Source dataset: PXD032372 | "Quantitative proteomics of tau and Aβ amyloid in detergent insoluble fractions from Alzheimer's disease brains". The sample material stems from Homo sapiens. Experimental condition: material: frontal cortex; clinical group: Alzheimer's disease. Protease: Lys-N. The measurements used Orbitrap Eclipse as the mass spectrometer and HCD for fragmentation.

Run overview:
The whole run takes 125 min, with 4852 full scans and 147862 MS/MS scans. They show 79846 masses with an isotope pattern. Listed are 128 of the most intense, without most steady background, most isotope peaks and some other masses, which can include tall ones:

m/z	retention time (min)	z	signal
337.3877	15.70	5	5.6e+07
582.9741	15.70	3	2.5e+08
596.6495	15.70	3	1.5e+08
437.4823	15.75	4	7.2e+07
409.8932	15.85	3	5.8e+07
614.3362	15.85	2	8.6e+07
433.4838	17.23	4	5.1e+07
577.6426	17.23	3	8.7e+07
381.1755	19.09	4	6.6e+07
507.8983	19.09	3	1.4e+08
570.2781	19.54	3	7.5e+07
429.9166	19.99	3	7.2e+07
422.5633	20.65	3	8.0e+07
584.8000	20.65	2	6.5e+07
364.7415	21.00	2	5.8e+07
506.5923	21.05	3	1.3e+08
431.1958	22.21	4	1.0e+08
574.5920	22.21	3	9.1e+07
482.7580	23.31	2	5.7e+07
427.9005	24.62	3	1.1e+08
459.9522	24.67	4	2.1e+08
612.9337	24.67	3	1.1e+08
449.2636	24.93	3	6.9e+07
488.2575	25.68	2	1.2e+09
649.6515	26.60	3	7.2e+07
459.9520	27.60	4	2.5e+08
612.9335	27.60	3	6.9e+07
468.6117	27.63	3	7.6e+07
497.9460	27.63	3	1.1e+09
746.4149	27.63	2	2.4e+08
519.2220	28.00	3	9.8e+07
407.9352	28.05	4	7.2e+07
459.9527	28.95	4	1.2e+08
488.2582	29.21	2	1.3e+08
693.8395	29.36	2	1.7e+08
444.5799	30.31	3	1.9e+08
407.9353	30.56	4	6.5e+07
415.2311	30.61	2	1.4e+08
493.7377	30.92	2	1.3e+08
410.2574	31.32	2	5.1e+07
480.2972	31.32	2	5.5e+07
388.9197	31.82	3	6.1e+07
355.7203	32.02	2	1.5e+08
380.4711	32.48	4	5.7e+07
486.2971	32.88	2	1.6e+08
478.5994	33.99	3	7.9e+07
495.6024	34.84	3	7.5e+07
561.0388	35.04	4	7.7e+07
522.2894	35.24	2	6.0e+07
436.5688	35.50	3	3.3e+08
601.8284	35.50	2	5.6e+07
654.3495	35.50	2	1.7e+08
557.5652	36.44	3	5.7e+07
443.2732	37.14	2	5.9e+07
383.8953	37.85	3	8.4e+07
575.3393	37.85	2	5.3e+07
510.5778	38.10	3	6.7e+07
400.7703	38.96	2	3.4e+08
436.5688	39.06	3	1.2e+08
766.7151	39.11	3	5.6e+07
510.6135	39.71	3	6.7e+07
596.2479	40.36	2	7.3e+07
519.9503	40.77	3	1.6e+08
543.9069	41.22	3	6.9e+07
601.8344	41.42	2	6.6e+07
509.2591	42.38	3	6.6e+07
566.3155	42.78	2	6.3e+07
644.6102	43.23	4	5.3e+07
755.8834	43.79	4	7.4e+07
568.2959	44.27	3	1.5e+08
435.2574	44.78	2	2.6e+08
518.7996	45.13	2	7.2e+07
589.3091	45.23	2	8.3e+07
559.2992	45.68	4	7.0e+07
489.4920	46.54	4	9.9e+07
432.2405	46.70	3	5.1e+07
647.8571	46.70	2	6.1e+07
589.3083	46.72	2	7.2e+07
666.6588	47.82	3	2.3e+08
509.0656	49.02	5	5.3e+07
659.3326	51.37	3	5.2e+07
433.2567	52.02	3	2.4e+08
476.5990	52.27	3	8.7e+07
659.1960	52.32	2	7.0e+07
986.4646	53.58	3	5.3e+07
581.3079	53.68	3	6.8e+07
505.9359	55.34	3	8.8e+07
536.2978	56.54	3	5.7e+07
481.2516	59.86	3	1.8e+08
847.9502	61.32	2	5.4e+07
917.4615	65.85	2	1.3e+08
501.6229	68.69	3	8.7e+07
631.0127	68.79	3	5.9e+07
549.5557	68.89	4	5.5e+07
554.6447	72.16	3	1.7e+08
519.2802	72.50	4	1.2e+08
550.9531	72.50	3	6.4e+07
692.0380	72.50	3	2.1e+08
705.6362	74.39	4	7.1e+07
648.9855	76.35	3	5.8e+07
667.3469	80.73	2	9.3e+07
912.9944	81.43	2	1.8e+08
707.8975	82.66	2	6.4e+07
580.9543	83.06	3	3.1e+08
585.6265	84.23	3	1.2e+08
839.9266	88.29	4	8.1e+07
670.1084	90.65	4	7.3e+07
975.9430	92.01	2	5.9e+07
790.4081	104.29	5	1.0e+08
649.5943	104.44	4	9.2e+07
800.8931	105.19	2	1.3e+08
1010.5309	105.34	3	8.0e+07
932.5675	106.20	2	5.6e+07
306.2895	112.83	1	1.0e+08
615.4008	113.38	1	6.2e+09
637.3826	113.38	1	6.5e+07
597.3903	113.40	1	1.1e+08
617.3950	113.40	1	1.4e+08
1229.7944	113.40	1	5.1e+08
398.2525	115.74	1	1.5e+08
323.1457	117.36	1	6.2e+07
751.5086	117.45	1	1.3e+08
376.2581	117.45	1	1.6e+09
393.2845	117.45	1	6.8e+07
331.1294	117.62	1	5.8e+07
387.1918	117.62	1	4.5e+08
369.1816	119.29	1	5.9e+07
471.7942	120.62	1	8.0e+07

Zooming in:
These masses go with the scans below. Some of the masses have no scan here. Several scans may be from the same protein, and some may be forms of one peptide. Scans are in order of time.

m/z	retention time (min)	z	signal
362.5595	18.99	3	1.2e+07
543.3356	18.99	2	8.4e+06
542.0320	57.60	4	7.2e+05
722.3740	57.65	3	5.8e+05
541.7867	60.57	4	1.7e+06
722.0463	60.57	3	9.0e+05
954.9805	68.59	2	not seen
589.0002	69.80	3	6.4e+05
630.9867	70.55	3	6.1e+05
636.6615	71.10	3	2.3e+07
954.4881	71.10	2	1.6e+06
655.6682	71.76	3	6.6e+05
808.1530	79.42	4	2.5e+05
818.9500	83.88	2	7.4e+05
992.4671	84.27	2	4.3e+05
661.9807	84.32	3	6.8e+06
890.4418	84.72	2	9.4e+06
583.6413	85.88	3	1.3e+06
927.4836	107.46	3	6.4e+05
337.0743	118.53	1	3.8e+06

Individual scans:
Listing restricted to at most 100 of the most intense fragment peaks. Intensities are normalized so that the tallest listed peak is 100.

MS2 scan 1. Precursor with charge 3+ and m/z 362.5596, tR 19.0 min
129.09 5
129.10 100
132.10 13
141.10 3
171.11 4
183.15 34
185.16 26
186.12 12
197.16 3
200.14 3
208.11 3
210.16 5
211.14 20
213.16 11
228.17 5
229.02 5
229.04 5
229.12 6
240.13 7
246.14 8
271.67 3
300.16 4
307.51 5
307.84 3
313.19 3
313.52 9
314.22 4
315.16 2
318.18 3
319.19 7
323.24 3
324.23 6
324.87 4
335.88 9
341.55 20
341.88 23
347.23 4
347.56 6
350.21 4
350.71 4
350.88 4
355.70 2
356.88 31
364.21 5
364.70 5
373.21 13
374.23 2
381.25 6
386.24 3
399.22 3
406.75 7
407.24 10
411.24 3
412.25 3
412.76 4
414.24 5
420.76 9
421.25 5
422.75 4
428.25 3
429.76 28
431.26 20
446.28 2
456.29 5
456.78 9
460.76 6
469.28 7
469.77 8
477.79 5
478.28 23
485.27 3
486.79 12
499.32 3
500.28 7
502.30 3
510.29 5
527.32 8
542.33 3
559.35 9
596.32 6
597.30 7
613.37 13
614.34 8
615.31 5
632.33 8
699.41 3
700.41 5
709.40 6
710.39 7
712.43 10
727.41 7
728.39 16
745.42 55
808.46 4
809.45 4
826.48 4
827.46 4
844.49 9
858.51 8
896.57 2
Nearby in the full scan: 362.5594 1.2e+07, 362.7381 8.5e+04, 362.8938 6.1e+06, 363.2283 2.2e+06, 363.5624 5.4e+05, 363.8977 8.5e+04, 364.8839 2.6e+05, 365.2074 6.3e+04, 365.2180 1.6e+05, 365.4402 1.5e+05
Ranked matches:
  KVLGEKGKNI [0.99]
Protein: Pyruvate kinase PKM (PKM, P14618)
Assignments: 132.10 [y1]; 210.16 [b2-H2O]; 211.14 [b2-NH3]; 228.17 [b2]; 229.12 [y2-NH3]; 246.14 [y2]; 271.67 [y5-NH3^2]; 314.22 [internal-KGK]; 315.16 [internal-GEK]; 323.24 [b3-H2O]; 324.23 [b3-NH3]; 356.88 [prec-NH3^3]; 364.21 [y7-H2O^2]; 364.70 [y7-NH3^2]; 373.21 [y7^2]; 381.25 [b4-NH3]; 412.25 [b8-NH3^2]; 414.24 [y4-NH3]; 420.76 [b8^2]; 428.25 [internal-LGEK]; 429.76 [y8^2]; 431.26 [y4]; 469.28 [b9-NH3^2]; 477.79 [b9^2]; 510.29 [b5-NH3]; 527.32 [b5]; 542.33 [y5-NH3]; 559.35 [y5]; 712.43 [b7]; 727.41 [y7-H2O]; 728.39 [y7-NH3]; 745.42 [y7]; 858.51 [y8]

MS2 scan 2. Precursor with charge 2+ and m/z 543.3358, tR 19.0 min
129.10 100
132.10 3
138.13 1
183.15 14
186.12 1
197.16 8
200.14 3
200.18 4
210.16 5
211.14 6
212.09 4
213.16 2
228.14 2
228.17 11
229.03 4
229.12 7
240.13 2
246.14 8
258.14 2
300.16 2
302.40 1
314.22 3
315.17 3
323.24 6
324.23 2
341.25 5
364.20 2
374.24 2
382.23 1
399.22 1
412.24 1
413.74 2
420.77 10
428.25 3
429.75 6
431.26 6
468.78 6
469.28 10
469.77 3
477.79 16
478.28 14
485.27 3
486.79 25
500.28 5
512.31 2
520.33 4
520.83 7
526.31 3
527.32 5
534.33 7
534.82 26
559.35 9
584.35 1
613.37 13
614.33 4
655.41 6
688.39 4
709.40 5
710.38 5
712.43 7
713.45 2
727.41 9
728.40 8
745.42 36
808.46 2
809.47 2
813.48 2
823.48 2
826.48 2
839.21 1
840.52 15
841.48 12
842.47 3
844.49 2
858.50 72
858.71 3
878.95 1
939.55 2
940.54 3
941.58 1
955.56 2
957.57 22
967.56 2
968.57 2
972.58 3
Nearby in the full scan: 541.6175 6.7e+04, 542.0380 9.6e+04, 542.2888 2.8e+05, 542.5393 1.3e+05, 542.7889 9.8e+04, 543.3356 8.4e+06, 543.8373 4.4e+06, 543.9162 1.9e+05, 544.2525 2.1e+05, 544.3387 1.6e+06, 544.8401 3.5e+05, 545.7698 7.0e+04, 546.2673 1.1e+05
The same neutral mass as scan 1, in a different charge state and at about the same time. Shared peaks include that scan's b9^2, y1, y2, y4, y5, y7, y8 and y8^2.
Ranked matches:
  KVLGEKGKNI [0.99]
Protein: Pyruvate kinase PKM (PKM, P14618)
Assignments: 132.10 [y1]; 186.12 [internal-KG]; 200.18 [a2]; 210.16 [b2-H2O]; 211.14 [b2-NH3]; 213.16 [internal-VL]; 228.17 [b2]; 229.12 [y2-NH3]; 240.13 [internal-EK-H2O]; 246.14 [y2]; 258.14 [internal-EK]; 300.16 [internal-LGE]; 314.22 [internal-KGK]; 315.17 [internal-GEK]; 323.24 [b3-H2O]; 324.23 [b3-NH3]; 341.25 [b3]; 364.20 [y7-H2O^2]; 374.24 [y3]; 399.22 [internal-VLGE]; 420.77 [b8^2]; 429.75 [y8^2]; 431.26 [y4]; 468.78 [b9-H2O^2]; 469.28 [b9-NH3^2]; 477.79 [b9^2]; 527.32 [b5]; 534.33 [prec-H2O^2]; 534.82 [prec-NH3^2]; 559.35 [y5]; 655.41 [b6]; 688.39 [y6]; 712.43 [b7]; 727.41 [y7-H2O]; 728.40 [y7-NH3]; 745.42 [y7]; 840.52 [b8]; 841.48 [y8-NH3]; 858.50 [y8]; 939.55 [y9-H2O]; 940.54 [y9-NH3]; 957.57 [y9]

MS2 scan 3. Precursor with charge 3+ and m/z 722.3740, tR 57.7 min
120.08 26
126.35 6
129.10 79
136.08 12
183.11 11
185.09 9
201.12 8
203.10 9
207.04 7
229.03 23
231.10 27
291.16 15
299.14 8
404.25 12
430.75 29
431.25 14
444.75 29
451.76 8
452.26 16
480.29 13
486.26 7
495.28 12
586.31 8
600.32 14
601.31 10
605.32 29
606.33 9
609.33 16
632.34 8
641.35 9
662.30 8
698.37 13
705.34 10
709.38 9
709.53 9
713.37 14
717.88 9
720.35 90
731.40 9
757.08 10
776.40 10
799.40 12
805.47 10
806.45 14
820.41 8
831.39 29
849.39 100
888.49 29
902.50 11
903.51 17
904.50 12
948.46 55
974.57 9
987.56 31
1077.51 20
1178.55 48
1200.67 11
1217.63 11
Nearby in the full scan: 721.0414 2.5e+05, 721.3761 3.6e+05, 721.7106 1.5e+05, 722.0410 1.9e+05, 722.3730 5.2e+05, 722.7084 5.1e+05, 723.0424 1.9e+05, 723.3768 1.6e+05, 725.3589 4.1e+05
Ranked matches:
  KQKGADFLVTEVEN[+0.9840]GGSLGSK [0.90]
Protein: Pyruvate kinase PKM (PKM, P14618)
Assignments: 120.08 [b2-H2O^2]; 129.10 [y1-H2O]; 183.11 [internal-VT-H2O]; 201.12 [internal-VT]; 203.10 [internal-TE-CO]; 231.10 [internal-TE]; 291.16 [y3]; 404.25 [y4]; 444.75 [b8^2]; 600.32 [b11-H2O^2]; 605.32 [y7]; 609.33 [b11^2]; 720.35 [y8]; 831.39 [y9-H2O]; 849.39 [y9]; 888.49 [b8]; 948.46 [y10]; 987.56 [b9]; 1077.51 [y11]; 1178.55 [y12]; 1217.63 [b11]

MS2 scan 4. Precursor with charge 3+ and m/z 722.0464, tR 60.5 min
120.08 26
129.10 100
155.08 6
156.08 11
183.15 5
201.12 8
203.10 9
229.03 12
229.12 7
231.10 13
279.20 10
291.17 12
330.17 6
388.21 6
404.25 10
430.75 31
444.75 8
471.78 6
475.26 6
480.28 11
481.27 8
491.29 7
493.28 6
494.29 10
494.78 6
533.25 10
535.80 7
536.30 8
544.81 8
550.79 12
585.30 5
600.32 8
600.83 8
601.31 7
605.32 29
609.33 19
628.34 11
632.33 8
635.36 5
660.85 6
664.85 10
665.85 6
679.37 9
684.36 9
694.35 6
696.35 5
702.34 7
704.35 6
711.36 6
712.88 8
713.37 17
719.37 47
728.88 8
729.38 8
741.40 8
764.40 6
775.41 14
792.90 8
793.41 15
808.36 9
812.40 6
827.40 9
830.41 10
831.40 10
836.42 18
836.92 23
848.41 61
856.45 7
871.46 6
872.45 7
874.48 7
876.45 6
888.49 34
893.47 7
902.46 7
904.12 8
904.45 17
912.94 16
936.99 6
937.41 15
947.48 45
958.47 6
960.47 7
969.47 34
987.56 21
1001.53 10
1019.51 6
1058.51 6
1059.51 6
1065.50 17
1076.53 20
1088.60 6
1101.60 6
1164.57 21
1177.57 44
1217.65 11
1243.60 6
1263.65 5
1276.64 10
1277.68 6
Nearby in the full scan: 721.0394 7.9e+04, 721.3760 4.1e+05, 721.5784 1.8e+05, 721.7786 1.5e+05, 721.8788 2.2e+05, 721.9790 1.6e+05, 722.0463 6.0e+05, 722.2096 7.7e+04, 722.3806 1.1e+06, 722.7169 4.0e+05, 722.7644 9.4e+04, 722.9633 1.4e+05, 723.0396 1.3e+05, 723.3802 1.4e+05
Compared with scan 3, the neutral mass is about 0.98 Da lighter. The peaks in common include scan 3's b8, b8^2, b9, b11, b11^2, y3, y4 and y7. Moved by the same mass: scan 3's y8 to 719.37, y9 to 848.41, y10 to 947.48, y11 to 1076.53, y12 to 1177.57.
Ranked matches:
  KQKGADFLVTEVENGGSLGSK [0.99]
Protein: Pyruvate kinase PKM (PKM, P14618)
Assignments: 120.08 [b2-H2O^2]; 129.10 [y1-H2O]; 201.12 [internal-VT]; 203.10 [internal-TE-CO]; 229.12 [internal-EV]; 231.10 [internal-TE]; 291.17 [y3]; 330.17 [internal-VTE]; 388.21 [b7^2]; 404.25 [y4]; 444.75 [b8^2]; 475.26 [internal-DFLV]; 491.29 [y5]; 494.29 [b9^2]; 535.80 [b10-H2O^2]; 536.30 [b10-NH3^2]; 544.81 [b10^2]; 600.32 [b11-H2O^2]; 600.83 [b11-NH3^2]; 605.32 [y7]; 609.33 [b11^2]; 628.34 [b6]; 702.34 [y8-NH3]; 719.37 [y8]; 775.41 [b7]; 830.41 [y9-H2O]; 848.41 [y9]; 871.46 [b8-NH3]; 888.49 [b8]; 947.48 [y10]; 987.56 [b9]; 1058.51 [y11-H2O]; 1059.51 [y11-NH3]; 1076.53 [y11]; 1088.60 [b10]; 1177.57 [y12]; 1217.65 [b11]; 1276.64 [y13]

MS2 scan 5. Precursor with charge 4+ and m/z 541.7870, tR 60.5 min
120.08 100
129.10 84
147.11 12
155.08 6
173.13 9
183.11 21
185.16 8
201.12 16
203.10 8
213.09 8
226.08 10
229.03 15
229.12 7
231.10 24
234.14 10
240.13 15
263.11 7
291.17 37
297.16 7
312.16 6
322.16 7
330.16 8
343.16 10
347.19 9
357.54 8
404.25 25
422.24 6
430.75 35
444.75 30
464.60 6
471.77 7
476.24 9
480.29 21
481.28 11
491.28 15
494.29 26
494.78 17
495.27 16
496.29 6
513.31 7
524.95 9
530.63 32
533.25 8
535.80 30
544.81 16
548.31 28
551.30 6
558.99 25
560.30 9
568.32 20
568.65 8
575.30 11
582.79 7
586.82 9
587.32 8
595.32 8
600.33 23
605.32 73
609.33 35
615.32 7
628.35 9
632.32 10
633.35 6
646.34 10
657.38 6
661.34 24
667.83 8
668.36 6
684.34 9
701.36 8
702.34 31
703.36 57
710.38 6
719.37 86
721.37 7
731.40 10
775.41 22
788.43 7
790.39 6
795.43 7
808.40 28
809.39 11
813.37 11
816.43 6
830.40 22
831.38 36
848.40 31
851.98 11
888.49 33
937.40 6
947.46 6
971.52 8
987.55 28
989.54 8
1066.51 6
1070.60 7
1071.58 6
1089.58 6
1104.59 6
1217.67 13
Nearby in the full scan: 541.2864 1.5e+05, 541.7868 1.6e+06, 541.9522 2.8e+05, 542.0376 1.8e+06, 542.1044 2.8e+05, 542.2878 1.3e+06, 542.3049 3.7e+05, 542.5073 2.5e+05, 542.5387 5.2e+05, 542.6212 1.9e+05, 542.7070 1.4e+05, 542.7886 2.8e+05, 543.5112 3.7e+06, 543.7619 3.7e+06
Same neutral mass as scan 4, at another charge and at about the same time. Shared peaks include scan 4's b11^2, y3, y4, y5, y7, y8, y9 and y10.
Ranked matches:
  KQKGADFLVTEVENGGSLGSK [0.99]
Protein: Pyruvate kinase PKM (PKM, P14618)
Assignments: 120.08 [b2-H2O^2]; 129.10 [y1-H2O]; 147.11 [y1]; 173.13 [internal-VT-CO]; 183.11 [internal-VT-H2O]; 201.12 [internal-VT]; 203.10 [internal-TE-CO]; 213.09 [internal-TE-H2O]; 229.12 [internal-EV]; 231.10 [internal-TE]; 234.14 [y2]; 240.13 [b2-NH3]; 291.17 [y3]; 312.16 [internal-VTE-H2O]; 330.16 [internal-VTE]; 343.16 [internal-VEN]; 404.25 [y4]; 444.75 [b8^2]; 491.28 [y5]; 494.29 [b9^2]; 496.29 [b5-NH3]; 513.31 [b5]; 535.80 [b10-H2O^2]; 544.81 [b10^2]; 548.31 [y6]; 587.32 [y7-H2O]; 600.33 [b11-H2O^2]; 605.32 [y7]; 609.33 [b11^2]; 628.35 [b6]; 701.36 [y8-H2O]; 702.34 [y8-NH3]; 719.37 [y8]; 775.41 [b7]; 830.40 [y9-H2O]; 831.38 [y9-NH3]; 848.40 [y9]; 888.49 [b8]; 947.46 [y10]; 987.55 [b9]; 1070.60 [b10-H2O]; 1071.58 [b10-NH3]; 1217.67 [b11]

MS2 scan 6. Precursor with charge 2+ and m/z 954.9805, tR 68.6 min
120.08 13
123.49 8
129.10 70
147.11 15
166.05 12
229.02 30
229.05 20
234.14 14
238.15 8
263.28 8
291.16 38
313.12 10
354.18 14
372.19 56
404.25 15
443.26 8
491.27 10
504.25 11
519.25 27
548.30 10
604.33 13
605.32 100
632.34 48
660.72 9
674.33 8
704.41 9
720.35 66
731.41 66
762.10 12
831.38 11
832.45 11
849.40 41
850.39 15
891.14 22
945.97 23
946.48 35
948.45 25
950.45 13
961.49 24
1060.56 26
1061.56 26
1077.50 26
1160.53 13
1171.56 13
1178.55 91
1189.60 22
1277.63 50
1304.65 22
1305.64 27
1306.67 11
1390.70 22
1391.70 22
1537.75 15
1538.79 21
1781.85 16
Relative to scan 3, the neutral mass is about 256.15 Da lighter. The peaks in common include scan 3's y3, y4, y7, y8, y9, y10, y11 and y12. Moved by the same mass: that scan's b8 to 632.34 (b6 here), b9 to 731.41 (b7 here), b11 to 961.49 (b9 here).
Ranked matches:
  KGADFLVTEVEN[+0.9840]GGSLGSK [0.99]
Protein: Pyruvate kinase PKM (PKM, P14618)
Assignments: 120.08 [F immonium]; 129.10 [y1-H2O]; 147.11 [y1]; 234.14 [y2]; 291.16 [y3]; 354.18 [b4-H2O]; 372.19 [b4]; 404.25 [y4]; 491.27 [y5]; 519.25 [b5]; 548.30 [y6]; 605.32 [y7]; 632.34 [b6]; 720.35 [y8]; 731.41 [b7]; 831.38 [y9-H2O]; 832.45 [b8]; 849.40 [y9]; 945.97 [prec-H2O^2]; 946.48 [prec-NH3^2]; 948.45 [y10]; 961.49 [b9]; 1060.56 [b10]; 1061.56 [b10 M+1]; 1077.50 [y11]; 1160.53 [y12-H2O]; 1178.55 [y12]; 1189.60 [b11]; 1277.63 [y13]; 1304.65 [b12]; 1390.70 [y14]; 1391.70 [y14 M+1]; 1537.75 [y15]

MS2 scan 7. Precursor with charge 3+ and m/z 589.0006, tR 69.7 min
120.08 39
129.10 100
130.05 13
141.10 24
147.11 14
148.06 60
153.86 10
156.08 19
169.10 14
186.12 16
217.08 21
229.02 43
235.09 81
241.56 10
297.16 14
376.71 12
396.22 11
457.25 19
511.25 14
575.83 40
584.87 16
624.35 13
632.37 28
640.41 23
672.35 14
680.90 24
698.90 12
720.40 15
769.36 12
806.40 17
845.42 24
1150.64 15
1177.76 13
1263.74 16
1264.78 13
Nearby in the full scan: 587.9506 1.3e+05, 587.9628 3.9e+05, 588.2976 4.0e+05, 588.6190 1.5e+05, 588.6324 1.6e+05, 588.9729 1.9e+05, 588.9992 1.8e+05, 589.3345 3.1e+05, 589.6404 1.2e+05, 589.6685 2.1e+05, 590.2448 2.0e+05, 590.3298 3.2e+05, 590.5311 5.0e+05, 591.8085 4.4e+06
Ranked matches:
  KKGVNLPGAAVDLPAVSE [0.90]
Protein: Pyruvate kinase PKM (PKM, P14618)
Assignments: 129.10 [b2^2]; 130.05 [y1-H2O]; 141.10 [internal-PA-CO]; 148.06 [y1]; 169.10 [internal-PA]; 186.12 [internal-KG]; 217.08 [y2-H2O]; 235.09 [y2]; 396.22 [internal-PGAAV]; 511.25 [internal-PGAAVD]; 575.83 [b12^2]; 632.37 [b13^2]; 640.41 [b6]; 680.90 [b14^2]; 1150.64 [b12]; 1263.74 [b13]

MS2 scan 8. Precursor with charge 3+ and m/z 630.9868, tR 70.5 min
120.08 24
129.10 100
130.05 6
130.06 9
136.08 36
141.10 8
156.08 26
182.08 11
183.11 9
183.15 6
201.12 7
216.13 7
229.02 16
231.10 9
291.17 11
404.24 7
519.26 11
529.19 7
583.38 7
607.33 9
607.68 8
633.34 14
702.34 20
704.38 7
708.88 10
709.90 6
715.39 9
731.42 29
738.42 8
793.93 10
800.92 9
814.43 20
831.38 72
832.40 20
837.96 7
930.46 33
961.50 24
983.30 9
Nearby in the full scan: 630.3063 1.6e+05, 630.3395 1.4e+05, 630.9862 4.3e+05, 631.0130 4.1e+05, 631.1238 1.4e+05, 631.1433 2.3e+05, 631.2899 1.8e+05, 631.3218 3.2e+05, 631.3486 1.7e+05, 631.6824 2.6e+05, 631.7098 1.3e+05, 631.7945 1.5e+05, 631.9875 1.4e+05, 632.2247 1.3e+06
Ranked matches:
  KGADFLVTEVEN[-17.0265]GGSLGSK [0.35]
Protein: Pyruvate kinase PKM (PKM, P14618), if the peptide is right
Assignments: 120.08 [b3-H2O^2]; 129.10 [y1-H2O]; 183.11 [internal-VT-H2O]; 201.12 [internal-VT]; 216.13 [y2-H2O]; 231.10 [internal-TE]; 291.17 [y3]; 404.24 [y4]; 519.26 [b5]; 702.34 [y8]; 731.42 [b7]; 814.43 [b8-H2O]; 831.38 [y9]; 930.46 [y10]; 961.50 [b9]

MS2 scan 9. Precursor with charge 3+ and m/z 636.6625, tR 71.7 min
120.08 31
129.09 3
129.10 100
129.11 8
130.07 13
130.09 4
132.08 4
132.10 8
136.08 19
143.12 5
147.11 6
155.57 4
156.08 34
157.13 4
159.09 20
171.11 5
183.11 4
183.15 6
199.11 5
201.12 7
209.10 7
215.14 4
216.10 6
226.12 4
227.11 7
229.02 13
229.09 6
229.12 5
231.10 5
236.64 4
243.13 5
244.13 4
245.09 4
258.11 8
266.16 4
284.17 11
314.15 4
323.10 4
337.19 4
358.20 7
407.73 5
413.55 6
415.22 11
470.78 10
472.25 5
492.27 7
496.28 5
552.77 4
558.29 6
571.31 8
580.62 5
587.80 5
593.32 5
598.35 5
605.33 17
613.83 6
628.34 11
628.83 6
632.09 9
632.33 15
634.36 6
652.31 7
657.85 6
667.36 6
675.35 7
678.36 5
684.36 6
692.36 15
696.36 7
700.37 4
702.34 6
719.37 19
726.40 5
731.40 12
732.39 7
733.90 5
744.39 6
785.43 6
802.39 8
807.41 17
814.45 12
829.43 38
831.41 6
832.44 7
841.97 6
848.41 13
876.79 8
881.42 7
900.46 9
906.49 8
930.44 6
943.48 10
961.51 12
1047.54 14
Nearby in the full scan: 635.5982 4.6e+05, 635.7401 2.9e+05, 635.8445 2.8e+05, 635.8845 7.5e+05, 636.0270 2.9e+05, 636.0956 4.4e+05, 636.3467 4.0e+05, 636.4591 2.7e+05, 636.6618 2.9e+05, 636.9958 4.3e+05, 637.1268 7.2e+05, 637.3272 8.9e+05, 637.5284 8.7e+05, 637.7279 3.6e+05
Compared with scan 6, the neutral mass is about 0.98 Da lighter. Recurring here: that scan's b6, b7, b8, b9, y1 and y7. Moved by the same mass: that scan's y8 to 719.37, y9 to 848.41.
Ranked matches:
  KGADFLVTEVENGGSLGSK [0.90]
Protein: Pyruvate kinase PKM (PKM, P14618)
Assignments: 120.08 [b3-H2O^2]; 129.10 [y1-H2O]; 130.09 [y1-NH3]; 147.11 [y1]; 229.09 [internal-NGG]; 407.73 [b8-H2O^2]; 472.25 [b9-H2O^2]; 605.33 [y7]; 632.33 [b6]; 702.34 [y8-NH3]; 719.37 [y8]; 731.40 [b7]; 814.45 [b8-H2O]; 832.44 [b8]; 848.41 [y9]; 881.42 [b18^2]; 930.44 [y10-NH3]; 943.48 [b9-H2O]; 961.51 [b9]

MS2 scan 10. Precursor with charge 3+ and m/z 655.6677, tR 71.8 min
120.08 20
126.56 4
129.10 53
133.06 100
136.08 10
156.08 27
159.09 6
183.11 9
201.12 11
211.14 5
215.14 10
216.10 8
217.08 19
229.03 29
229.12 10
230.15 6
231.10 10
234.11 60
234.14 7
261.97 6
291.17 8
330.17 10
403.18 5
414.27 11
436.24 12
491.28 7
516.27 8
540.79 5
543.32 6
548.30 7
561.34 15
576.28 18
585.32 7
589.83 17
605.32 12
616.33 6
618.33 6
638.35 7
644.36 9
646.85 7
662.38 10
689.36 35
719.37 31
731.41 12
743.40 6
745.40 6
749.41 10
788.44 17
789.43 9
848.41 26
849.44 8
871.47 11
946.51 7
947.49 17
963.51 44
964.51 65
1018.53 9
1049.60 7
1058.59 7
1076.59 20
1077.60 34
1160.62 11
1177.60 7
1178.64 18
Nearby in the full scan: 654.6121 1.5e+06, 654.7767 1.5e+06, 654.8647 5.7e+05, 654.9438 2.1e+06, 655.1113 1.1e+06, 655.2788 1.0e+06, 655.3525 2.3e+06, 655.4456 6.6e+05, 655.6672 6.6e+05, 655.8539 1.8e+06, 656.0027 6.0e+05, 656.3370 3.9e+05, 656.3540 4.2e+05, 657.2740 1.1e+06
Against scan 9, this peptide measures about 57.02 Da heavier. Recurring here: scan 9's y7, y8 and y9. Shifted by that mass: scan 9's b6 to 689.36, b7 to 788.44, b9 to 1018.53.
Ranked matches:
  KGAD[+57.0215]FLVTEVENGGSLGSK [0.60]
  K[+57.0215]GADFLVTEVENGGSLGSK [0.05]
  [+57.0215]-KGADFLVTEVENGGSLGSK [0.05]
Positional isomers that this scan does not fully resolve.
Protein: Pyruvate kinase PKM (PKM, P14618), if the peptide is right
Assignments, taking the likeliest candidate: 120.08 [b3-H2O^2]; 129.10 [y1-H2O]; 291.17 [y3]; 330.17 [internal-VTE]; 436.24 [b8-H2O^2]; 491.28 [y5]; 548.30 [y6]; 576.28 [b5]; 605.32 [y7]; 689.36 [b6]; 719.37 [y8]; 788.44 [b7]; 848.41 [y9]; 871.47 [b8-H2O]; 947.49 [y10]; 1018.53 [b9]

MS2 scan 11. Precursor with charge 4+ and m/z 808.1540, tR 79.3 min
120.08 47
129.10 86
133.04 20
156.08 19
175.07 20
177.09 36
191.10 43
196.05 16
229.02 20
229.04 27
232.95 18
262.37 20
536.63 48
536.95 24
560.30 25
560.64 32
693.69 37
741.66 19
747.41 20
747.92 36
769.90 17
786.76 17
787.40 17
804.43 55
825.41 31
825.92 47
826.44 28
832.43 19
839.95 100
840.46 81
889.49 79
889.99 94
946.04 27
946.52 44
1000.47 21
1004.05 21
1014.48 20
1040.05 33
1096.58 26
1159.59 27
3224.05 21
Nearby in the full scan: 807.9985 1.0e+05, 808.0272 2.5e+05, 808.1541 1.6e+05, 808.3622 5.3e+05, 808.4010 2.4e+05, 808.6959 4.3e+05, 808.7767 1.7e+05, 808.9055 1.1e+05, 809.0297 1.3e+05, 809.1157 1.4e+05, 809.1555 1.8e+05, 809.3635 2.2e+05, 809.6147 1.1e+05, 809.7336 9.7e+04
Ranked matches:
  KKPRPTRAEGSDVANAVLDGADC[+57.0215]IMLSGETA [0.60]
Protein: Pyruvate kinase PKM (PKM, P14618), if the peptide is right
Assignments: 129.10 [b2^2]; 133.04 [C(cam) immonium]; 191.10 [y2]; 536.63 [b15^3]; 560.30 [b16^3]; 747.41 [b14^2]; 804.43 [b15^2]; 839.95 [b16^2]; 889.49 [b17^2]; 889.99 [b17^2 M+1]; 946.04 [b18^2]

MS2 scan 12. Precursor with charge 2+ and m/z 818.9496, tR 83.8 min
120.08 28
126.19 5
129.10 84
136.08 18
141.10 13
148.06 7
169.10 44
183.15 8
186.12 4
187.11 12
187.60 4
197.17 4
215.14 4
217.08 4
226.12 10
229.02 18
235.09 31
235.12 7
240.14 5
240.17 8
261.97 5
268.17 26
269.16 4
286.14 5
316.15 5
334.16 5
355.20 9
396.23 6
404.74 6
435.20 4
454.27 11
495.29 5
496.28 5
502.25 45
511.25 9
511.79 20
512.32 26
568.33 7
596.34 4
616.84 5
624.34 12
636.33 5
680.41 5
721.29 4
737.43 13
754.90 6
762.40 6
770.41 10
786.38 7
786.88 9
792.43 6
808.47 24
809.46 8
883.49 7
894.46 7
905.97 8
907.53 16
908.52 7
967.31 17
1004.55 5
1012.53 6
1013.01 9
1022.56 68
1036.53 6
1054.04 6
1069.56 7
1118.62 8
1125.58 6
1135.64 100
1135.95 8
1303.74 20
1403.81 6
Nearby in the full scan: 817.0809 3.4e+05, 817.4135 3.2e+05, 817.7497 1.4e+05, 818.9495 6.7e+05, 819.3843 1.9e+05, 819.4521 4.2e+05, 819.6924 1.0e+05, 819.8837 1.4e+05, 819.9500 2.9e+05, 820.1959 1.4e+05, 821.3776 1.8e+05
Compared with scan 7, this peptide measures about 128.10 Da lighter. Recurring here: scan 7's y1 and y2. Shifted by that mass, divided by the ion's charge: scan 7's b6 to 512.32 (b5 here), b12 to 1022.56 (b11 here), b12^2 to 511.79 (b11^2 here), b13 to 1135.64 (b12 here), b13^2 to 568.33 (b12^2 here).
Ranked matches:
  KGVNLPGAAVDLPAVSE [0.99]
Protein: Pyruvate kinase PKM (PKM, P14618)
Assignments: 148.06 [y1]; 169.10 [b2-NH3]; 186.12 [b2]; 187.11 [internal-VS]; 217.08 [y2-H2O]; 226.12 [internal-PGA]; 235.09 [y2]; 268.17 [b3-NH3]; 286.14 [internal-AVD]; 316.15 [y3-H2O]; 334.16 [y3]; 355.20 [internal-PAVS]; 396.23 [b9-NH3^2]; 404.74 [b9^2]; 454.27 [b10^2]; 495.29 [b5-NH3]; 502.25 [y5]; 511.25 [internal-PGAAVD]; 511.79 [b11^2]; 512.32 [b5]; 568.33 [b12^2]; 737.43 [b8]; 808.47 [b9]; 907.53 [b10]; 1004.55 [b11-H2O]; 1022.56 [b11]; 1118.62 [b12-NH3]; 1125.58 [y12]; 1135.64 [b12]; 1303.74 [b14]

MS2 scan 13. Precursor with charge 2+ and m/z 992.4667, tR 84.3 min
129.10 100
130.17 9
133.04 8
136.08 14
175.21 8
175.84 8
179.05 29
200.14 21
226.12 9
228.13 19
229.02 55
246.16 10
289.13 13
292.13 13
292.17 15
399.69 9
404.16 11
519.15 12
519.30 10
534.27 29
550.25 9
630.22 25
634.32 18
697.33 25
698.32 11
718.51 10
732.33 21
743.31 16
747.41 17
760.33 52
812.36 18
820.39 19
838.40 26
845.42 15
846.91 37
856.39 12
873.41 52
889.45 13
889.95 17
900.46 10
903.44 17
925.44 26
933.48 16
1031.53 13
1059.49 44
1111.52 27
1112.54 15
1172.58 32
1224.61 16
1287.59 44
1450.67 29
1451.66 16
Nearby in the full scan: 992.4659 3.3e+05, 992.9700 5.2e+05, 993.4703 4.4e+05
Ranked matches:
  KC[+57.0215]DENILWLDYKNIC[+57.0215] [0.99]
Protein: Pyruvate kinase PKM (PKM, P14618)
Assignments: 133.04 [C(cam) immonium]; 136.08 [Y immonium]; 179.05 [y1]; 200.14 [internal-NI-CO]; 228.13 [internal-NI]; 289.13 [b2]; 292.13 [y2]; 292.17 [internal-YK]; 404.16 [b3]; 519.15 [internal-C[+57.0215]DEN]; 519.30 [internal-YKNI]; 534.27 [y4]; 630.22 [b5-NH3]; 697.33 [y5]; 732.33 [a6]; 743.31 [b6-NH3]; 760.33 [b6]; 812.36 [y6]; 838.40 [b13-NH3^2]; 845.42 [a7]; 846.91 [b13^2]; 856.39 [b7-NH3]; 873.41 [b7]; 903.44 [b14^2]; 925.44 [y7]; 1059.49 [b8]; 1111.52 [y8]; 1172.58 [b9]; 1224.61 [y9]; 1287.59 [b10]; 1450.67 [b11]

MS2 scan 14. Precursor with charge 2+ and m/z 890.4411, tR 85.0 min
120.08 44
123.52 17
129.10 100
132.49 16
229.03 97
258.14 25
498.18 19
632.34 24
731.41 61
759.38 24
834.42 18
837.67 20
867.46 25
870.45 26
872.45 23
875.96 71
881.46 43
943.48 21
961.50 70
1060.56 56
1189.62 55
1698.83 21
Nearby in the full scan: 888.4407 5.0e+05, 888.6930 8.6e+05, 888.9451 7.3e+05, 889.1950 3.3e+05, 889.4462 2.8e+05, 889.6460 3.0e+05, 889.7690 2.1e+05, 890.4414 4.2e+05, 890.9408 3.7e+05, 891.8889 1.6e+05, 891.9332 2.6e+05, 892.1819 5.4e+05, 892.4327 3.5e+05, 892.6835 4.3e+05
Relative to scan 9, the neutral mass is about 128.10 Da lighter. Recurring here: that scan's b6, b7 and b9.
Ranked matches:
  KGADFLVTEVENGGSLGS [0.90]
Protein: Pyruvate kinase PKM (PKM, P14618)
Assignments: 120.08 [F immonium]; 258.14 [y3-H2O]; 632.34 [b6]; 731.41 [b7]; 961.50 [b9]; 1060.56 [b10]; 1189.62 [b11]

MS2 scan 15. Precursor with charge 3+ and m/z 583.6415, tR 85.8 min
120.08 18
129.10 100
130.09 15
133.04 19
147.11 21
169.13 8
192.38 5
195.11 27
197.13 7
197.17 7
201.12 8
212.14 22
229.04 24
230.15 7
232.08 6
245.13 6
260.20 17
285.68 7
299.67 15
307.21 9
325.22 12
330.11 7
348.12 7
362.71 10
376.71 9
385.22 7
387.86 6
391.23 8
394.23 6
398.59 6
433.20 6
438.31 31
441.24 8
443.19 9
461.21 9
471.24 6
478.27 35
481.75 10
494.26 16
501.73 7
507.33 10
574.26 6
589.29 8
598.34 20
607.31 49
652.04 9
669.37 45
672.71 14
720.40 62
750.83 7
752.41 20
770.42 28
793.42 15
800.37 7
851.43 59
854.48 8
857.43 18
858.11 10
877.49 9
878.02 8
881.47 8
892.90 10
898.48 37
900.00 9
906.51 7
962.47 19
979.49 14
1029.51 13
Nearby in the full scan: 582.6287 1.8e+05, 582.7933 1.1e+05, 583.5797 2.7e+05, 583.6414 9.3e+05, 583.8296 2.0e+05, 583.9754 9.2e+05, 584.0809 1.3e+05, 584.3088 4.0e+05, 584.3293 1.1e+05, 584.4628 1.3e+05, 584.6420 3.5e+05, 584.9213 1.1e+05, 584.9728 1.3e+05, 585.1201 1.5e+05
Ranked matches:
  KPVIC[+57.0215]ATQMLESMIK [0.99]
Protein: Pyruvate kinase PKM (PKM, P14618)
Assignments: 129.10 [y1-H2O]; 130.09 [y1-NH3]; 133.04 [C(cam) immonium]; 147.11 [y1]; 169.13 [internal-PV-CO]; 197.13 [internal-PV]; 245.13 [internal-ML]; 260.20 [y2]; 299.67 [b5^2]; 307.21 [b3-H2O]; 325.22 [b3]; 330.11 [internal-ESM-H2O]; 348.12 [internal-ESM]; 376.71 [b7-H2O^2]; 391.23 [y3]; 438.31 [b4]; 441.24 [b8-NH3^2]; 461.21 [internal-MLES]; 478.27 [y4]; 589.29 [y5-H2O]; 598.34 [b5]; 607.31 [y5]; 669.37 [b6]; 720.40 [y6]; 752.41 [b7-H2O]; 770.42 [b7]; 851.43 [y7]; 898.48 [b8]; 962.47 [y8-NH3]; 979.49 [y8]; 1029.51 [b9]

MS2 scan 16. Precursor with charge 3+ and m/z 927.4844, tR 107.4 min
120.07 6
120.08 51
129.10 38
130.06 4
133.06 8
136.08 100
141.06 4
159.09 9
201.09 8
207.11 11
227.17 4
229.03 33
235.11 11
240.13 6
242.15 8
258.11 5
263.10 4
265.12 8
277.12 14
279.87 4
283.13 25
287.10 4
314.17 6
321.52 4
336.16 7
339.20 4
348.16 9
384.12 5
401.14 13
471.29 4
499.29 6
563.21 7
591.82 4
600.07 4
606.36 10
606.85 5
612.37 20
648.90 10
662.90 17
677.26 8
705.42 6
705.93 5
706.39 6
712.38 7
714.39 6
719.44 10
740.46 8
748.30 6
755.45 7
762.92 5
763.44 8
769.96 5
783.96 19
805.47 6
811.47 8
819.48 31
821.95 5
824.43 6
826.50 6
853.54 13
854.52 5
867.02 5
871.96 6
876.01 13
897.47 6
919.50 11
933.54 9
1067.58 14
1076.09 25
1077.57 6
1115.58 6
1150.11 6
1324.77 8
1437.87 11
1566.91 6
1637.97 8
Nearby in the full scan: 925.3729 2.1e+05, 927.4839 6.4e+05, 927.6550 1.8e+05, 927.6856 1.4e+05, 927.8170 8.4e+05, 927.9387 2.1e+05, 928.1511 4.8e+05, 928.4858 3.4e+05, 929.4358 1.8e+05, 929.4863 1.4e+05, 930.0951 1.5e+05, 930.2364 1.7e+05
Ranked matches:
  KQEIIKITEQLIEAINNGDFEAYT [0.99]
Protein: Calcium/calmodulin-dependent protein kinase type II subunit gamma (CAMK2G, Q13555)
Assignments: 120.07 [y1]; 120.08 [b2-H2O^2]; 136.08 [Y immonium]; 201.09 [internal-EA]; 207.11 [internal-AY-CO]; 227.17 [internal-II]; 235.11 [internal-AY]; 240.13 [b2-NH3]; 242.15 [internal-QL]; 258.11 [internal-QE]; 263.10 [internal-DF]; 265.12 [y2-H2O]; 277.12 [internal-FE]; 283.13 [y2]; 287.10 [internal-NGD]; 314.17 [internal-IEA]; 336.16 [y3-H2O]; 348.16 [internal-FEA]; 401.14 [internal-NNGD]; 471.29 [a4]; 499.29 [b4]; 606.36 [b10^2]; 612.37 [b5]; 662.90 [b11^2]; 719.44 [b12^2]; 740.46 [b6]; 783.96 [b13^2]; 819.48 [b14^2]; 853.54 [b7]; 867.02 [b15-H2O^2]; 876.01 [b15^2]; 1067.58 [b19-NH3^2]; 1076.09 [b19^2]; 1324.77 [b11]; 1437.87 [b12]; 1566.91 [b13]; 1637.97 [b14]

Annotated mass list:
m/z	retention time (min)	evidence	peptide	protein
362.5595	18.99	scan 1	KVLGEKGKNI	PKM
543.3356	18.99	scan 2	KVLGEKGKNI	PKM
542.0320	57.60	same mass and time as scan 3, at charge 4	KQKGADFLVTEVEN[+0.9840]GGSLGSK	PKM
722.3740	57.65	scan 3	KQKGADFLVTEVEN[+0.9840]GGSLGSK	PKM
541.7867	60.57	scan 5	KQKGADFLVTEVENGGSLGSK	PKM
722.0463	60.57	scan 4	KQKGADFLVTEVENGGSLGSK	PKM
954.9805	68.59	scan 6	KGADFLVTEVEN[+0.9840]GGSLGSK	PKM
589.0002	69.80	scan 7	KKGVNLPGAAVDLPAVSE	PKM
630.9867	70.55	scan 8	KGADFLVTEVEN[-17.0265]GGSLGSK (only a guess)	PKM, if the peptide is right
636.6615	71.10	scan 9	KGADFLVTEVENGGSLGSK	PKM
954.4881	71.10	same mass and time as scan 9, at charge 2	KGADFLVTEVENGGSLGSK	PKM
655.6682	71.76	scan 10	KGAD[+57.0215]FLVTEVENGGSLGSK (uncertain)	PKM, if the peptide is right
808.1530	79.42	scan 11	KKPRPTRAEGSDVANAVLDGADC[+57.0215]IMLSGETA (uncertain)	PKM, if the peptide is right
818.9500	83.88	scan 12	KGVNLPGAAVDLPAVSE	PKM
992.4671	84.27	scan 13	KC[+57.0215]DENILWLDYKNIC[+57.0215]	PKM
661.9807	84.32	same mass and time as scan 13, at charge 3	KC[+57.0215]DENILWLDYKNIC[+57.0215]	PKM
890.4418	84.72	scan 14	KGADFLVTEVENGGSLGS	PKM
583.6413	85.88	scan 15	KPVIC[+57.0215]ATQMLESMIK	PKM
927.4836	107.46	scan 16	KQEIIKITEQLIEAINNGDFEAYT	CAMK2G
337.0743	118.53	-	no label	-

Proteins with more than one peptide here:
- Scans 1, 2, 3, 4, 5, 6, 7, 9, 12, 13, 14 and 15: 8 peptides of Pyruvate kinase PKM (PKM, P14618). These scans cover residues 151-165, 186-223, 256-265 and 322-336 of its 531 residues. Scans 8, 10 and 11 may belong here too.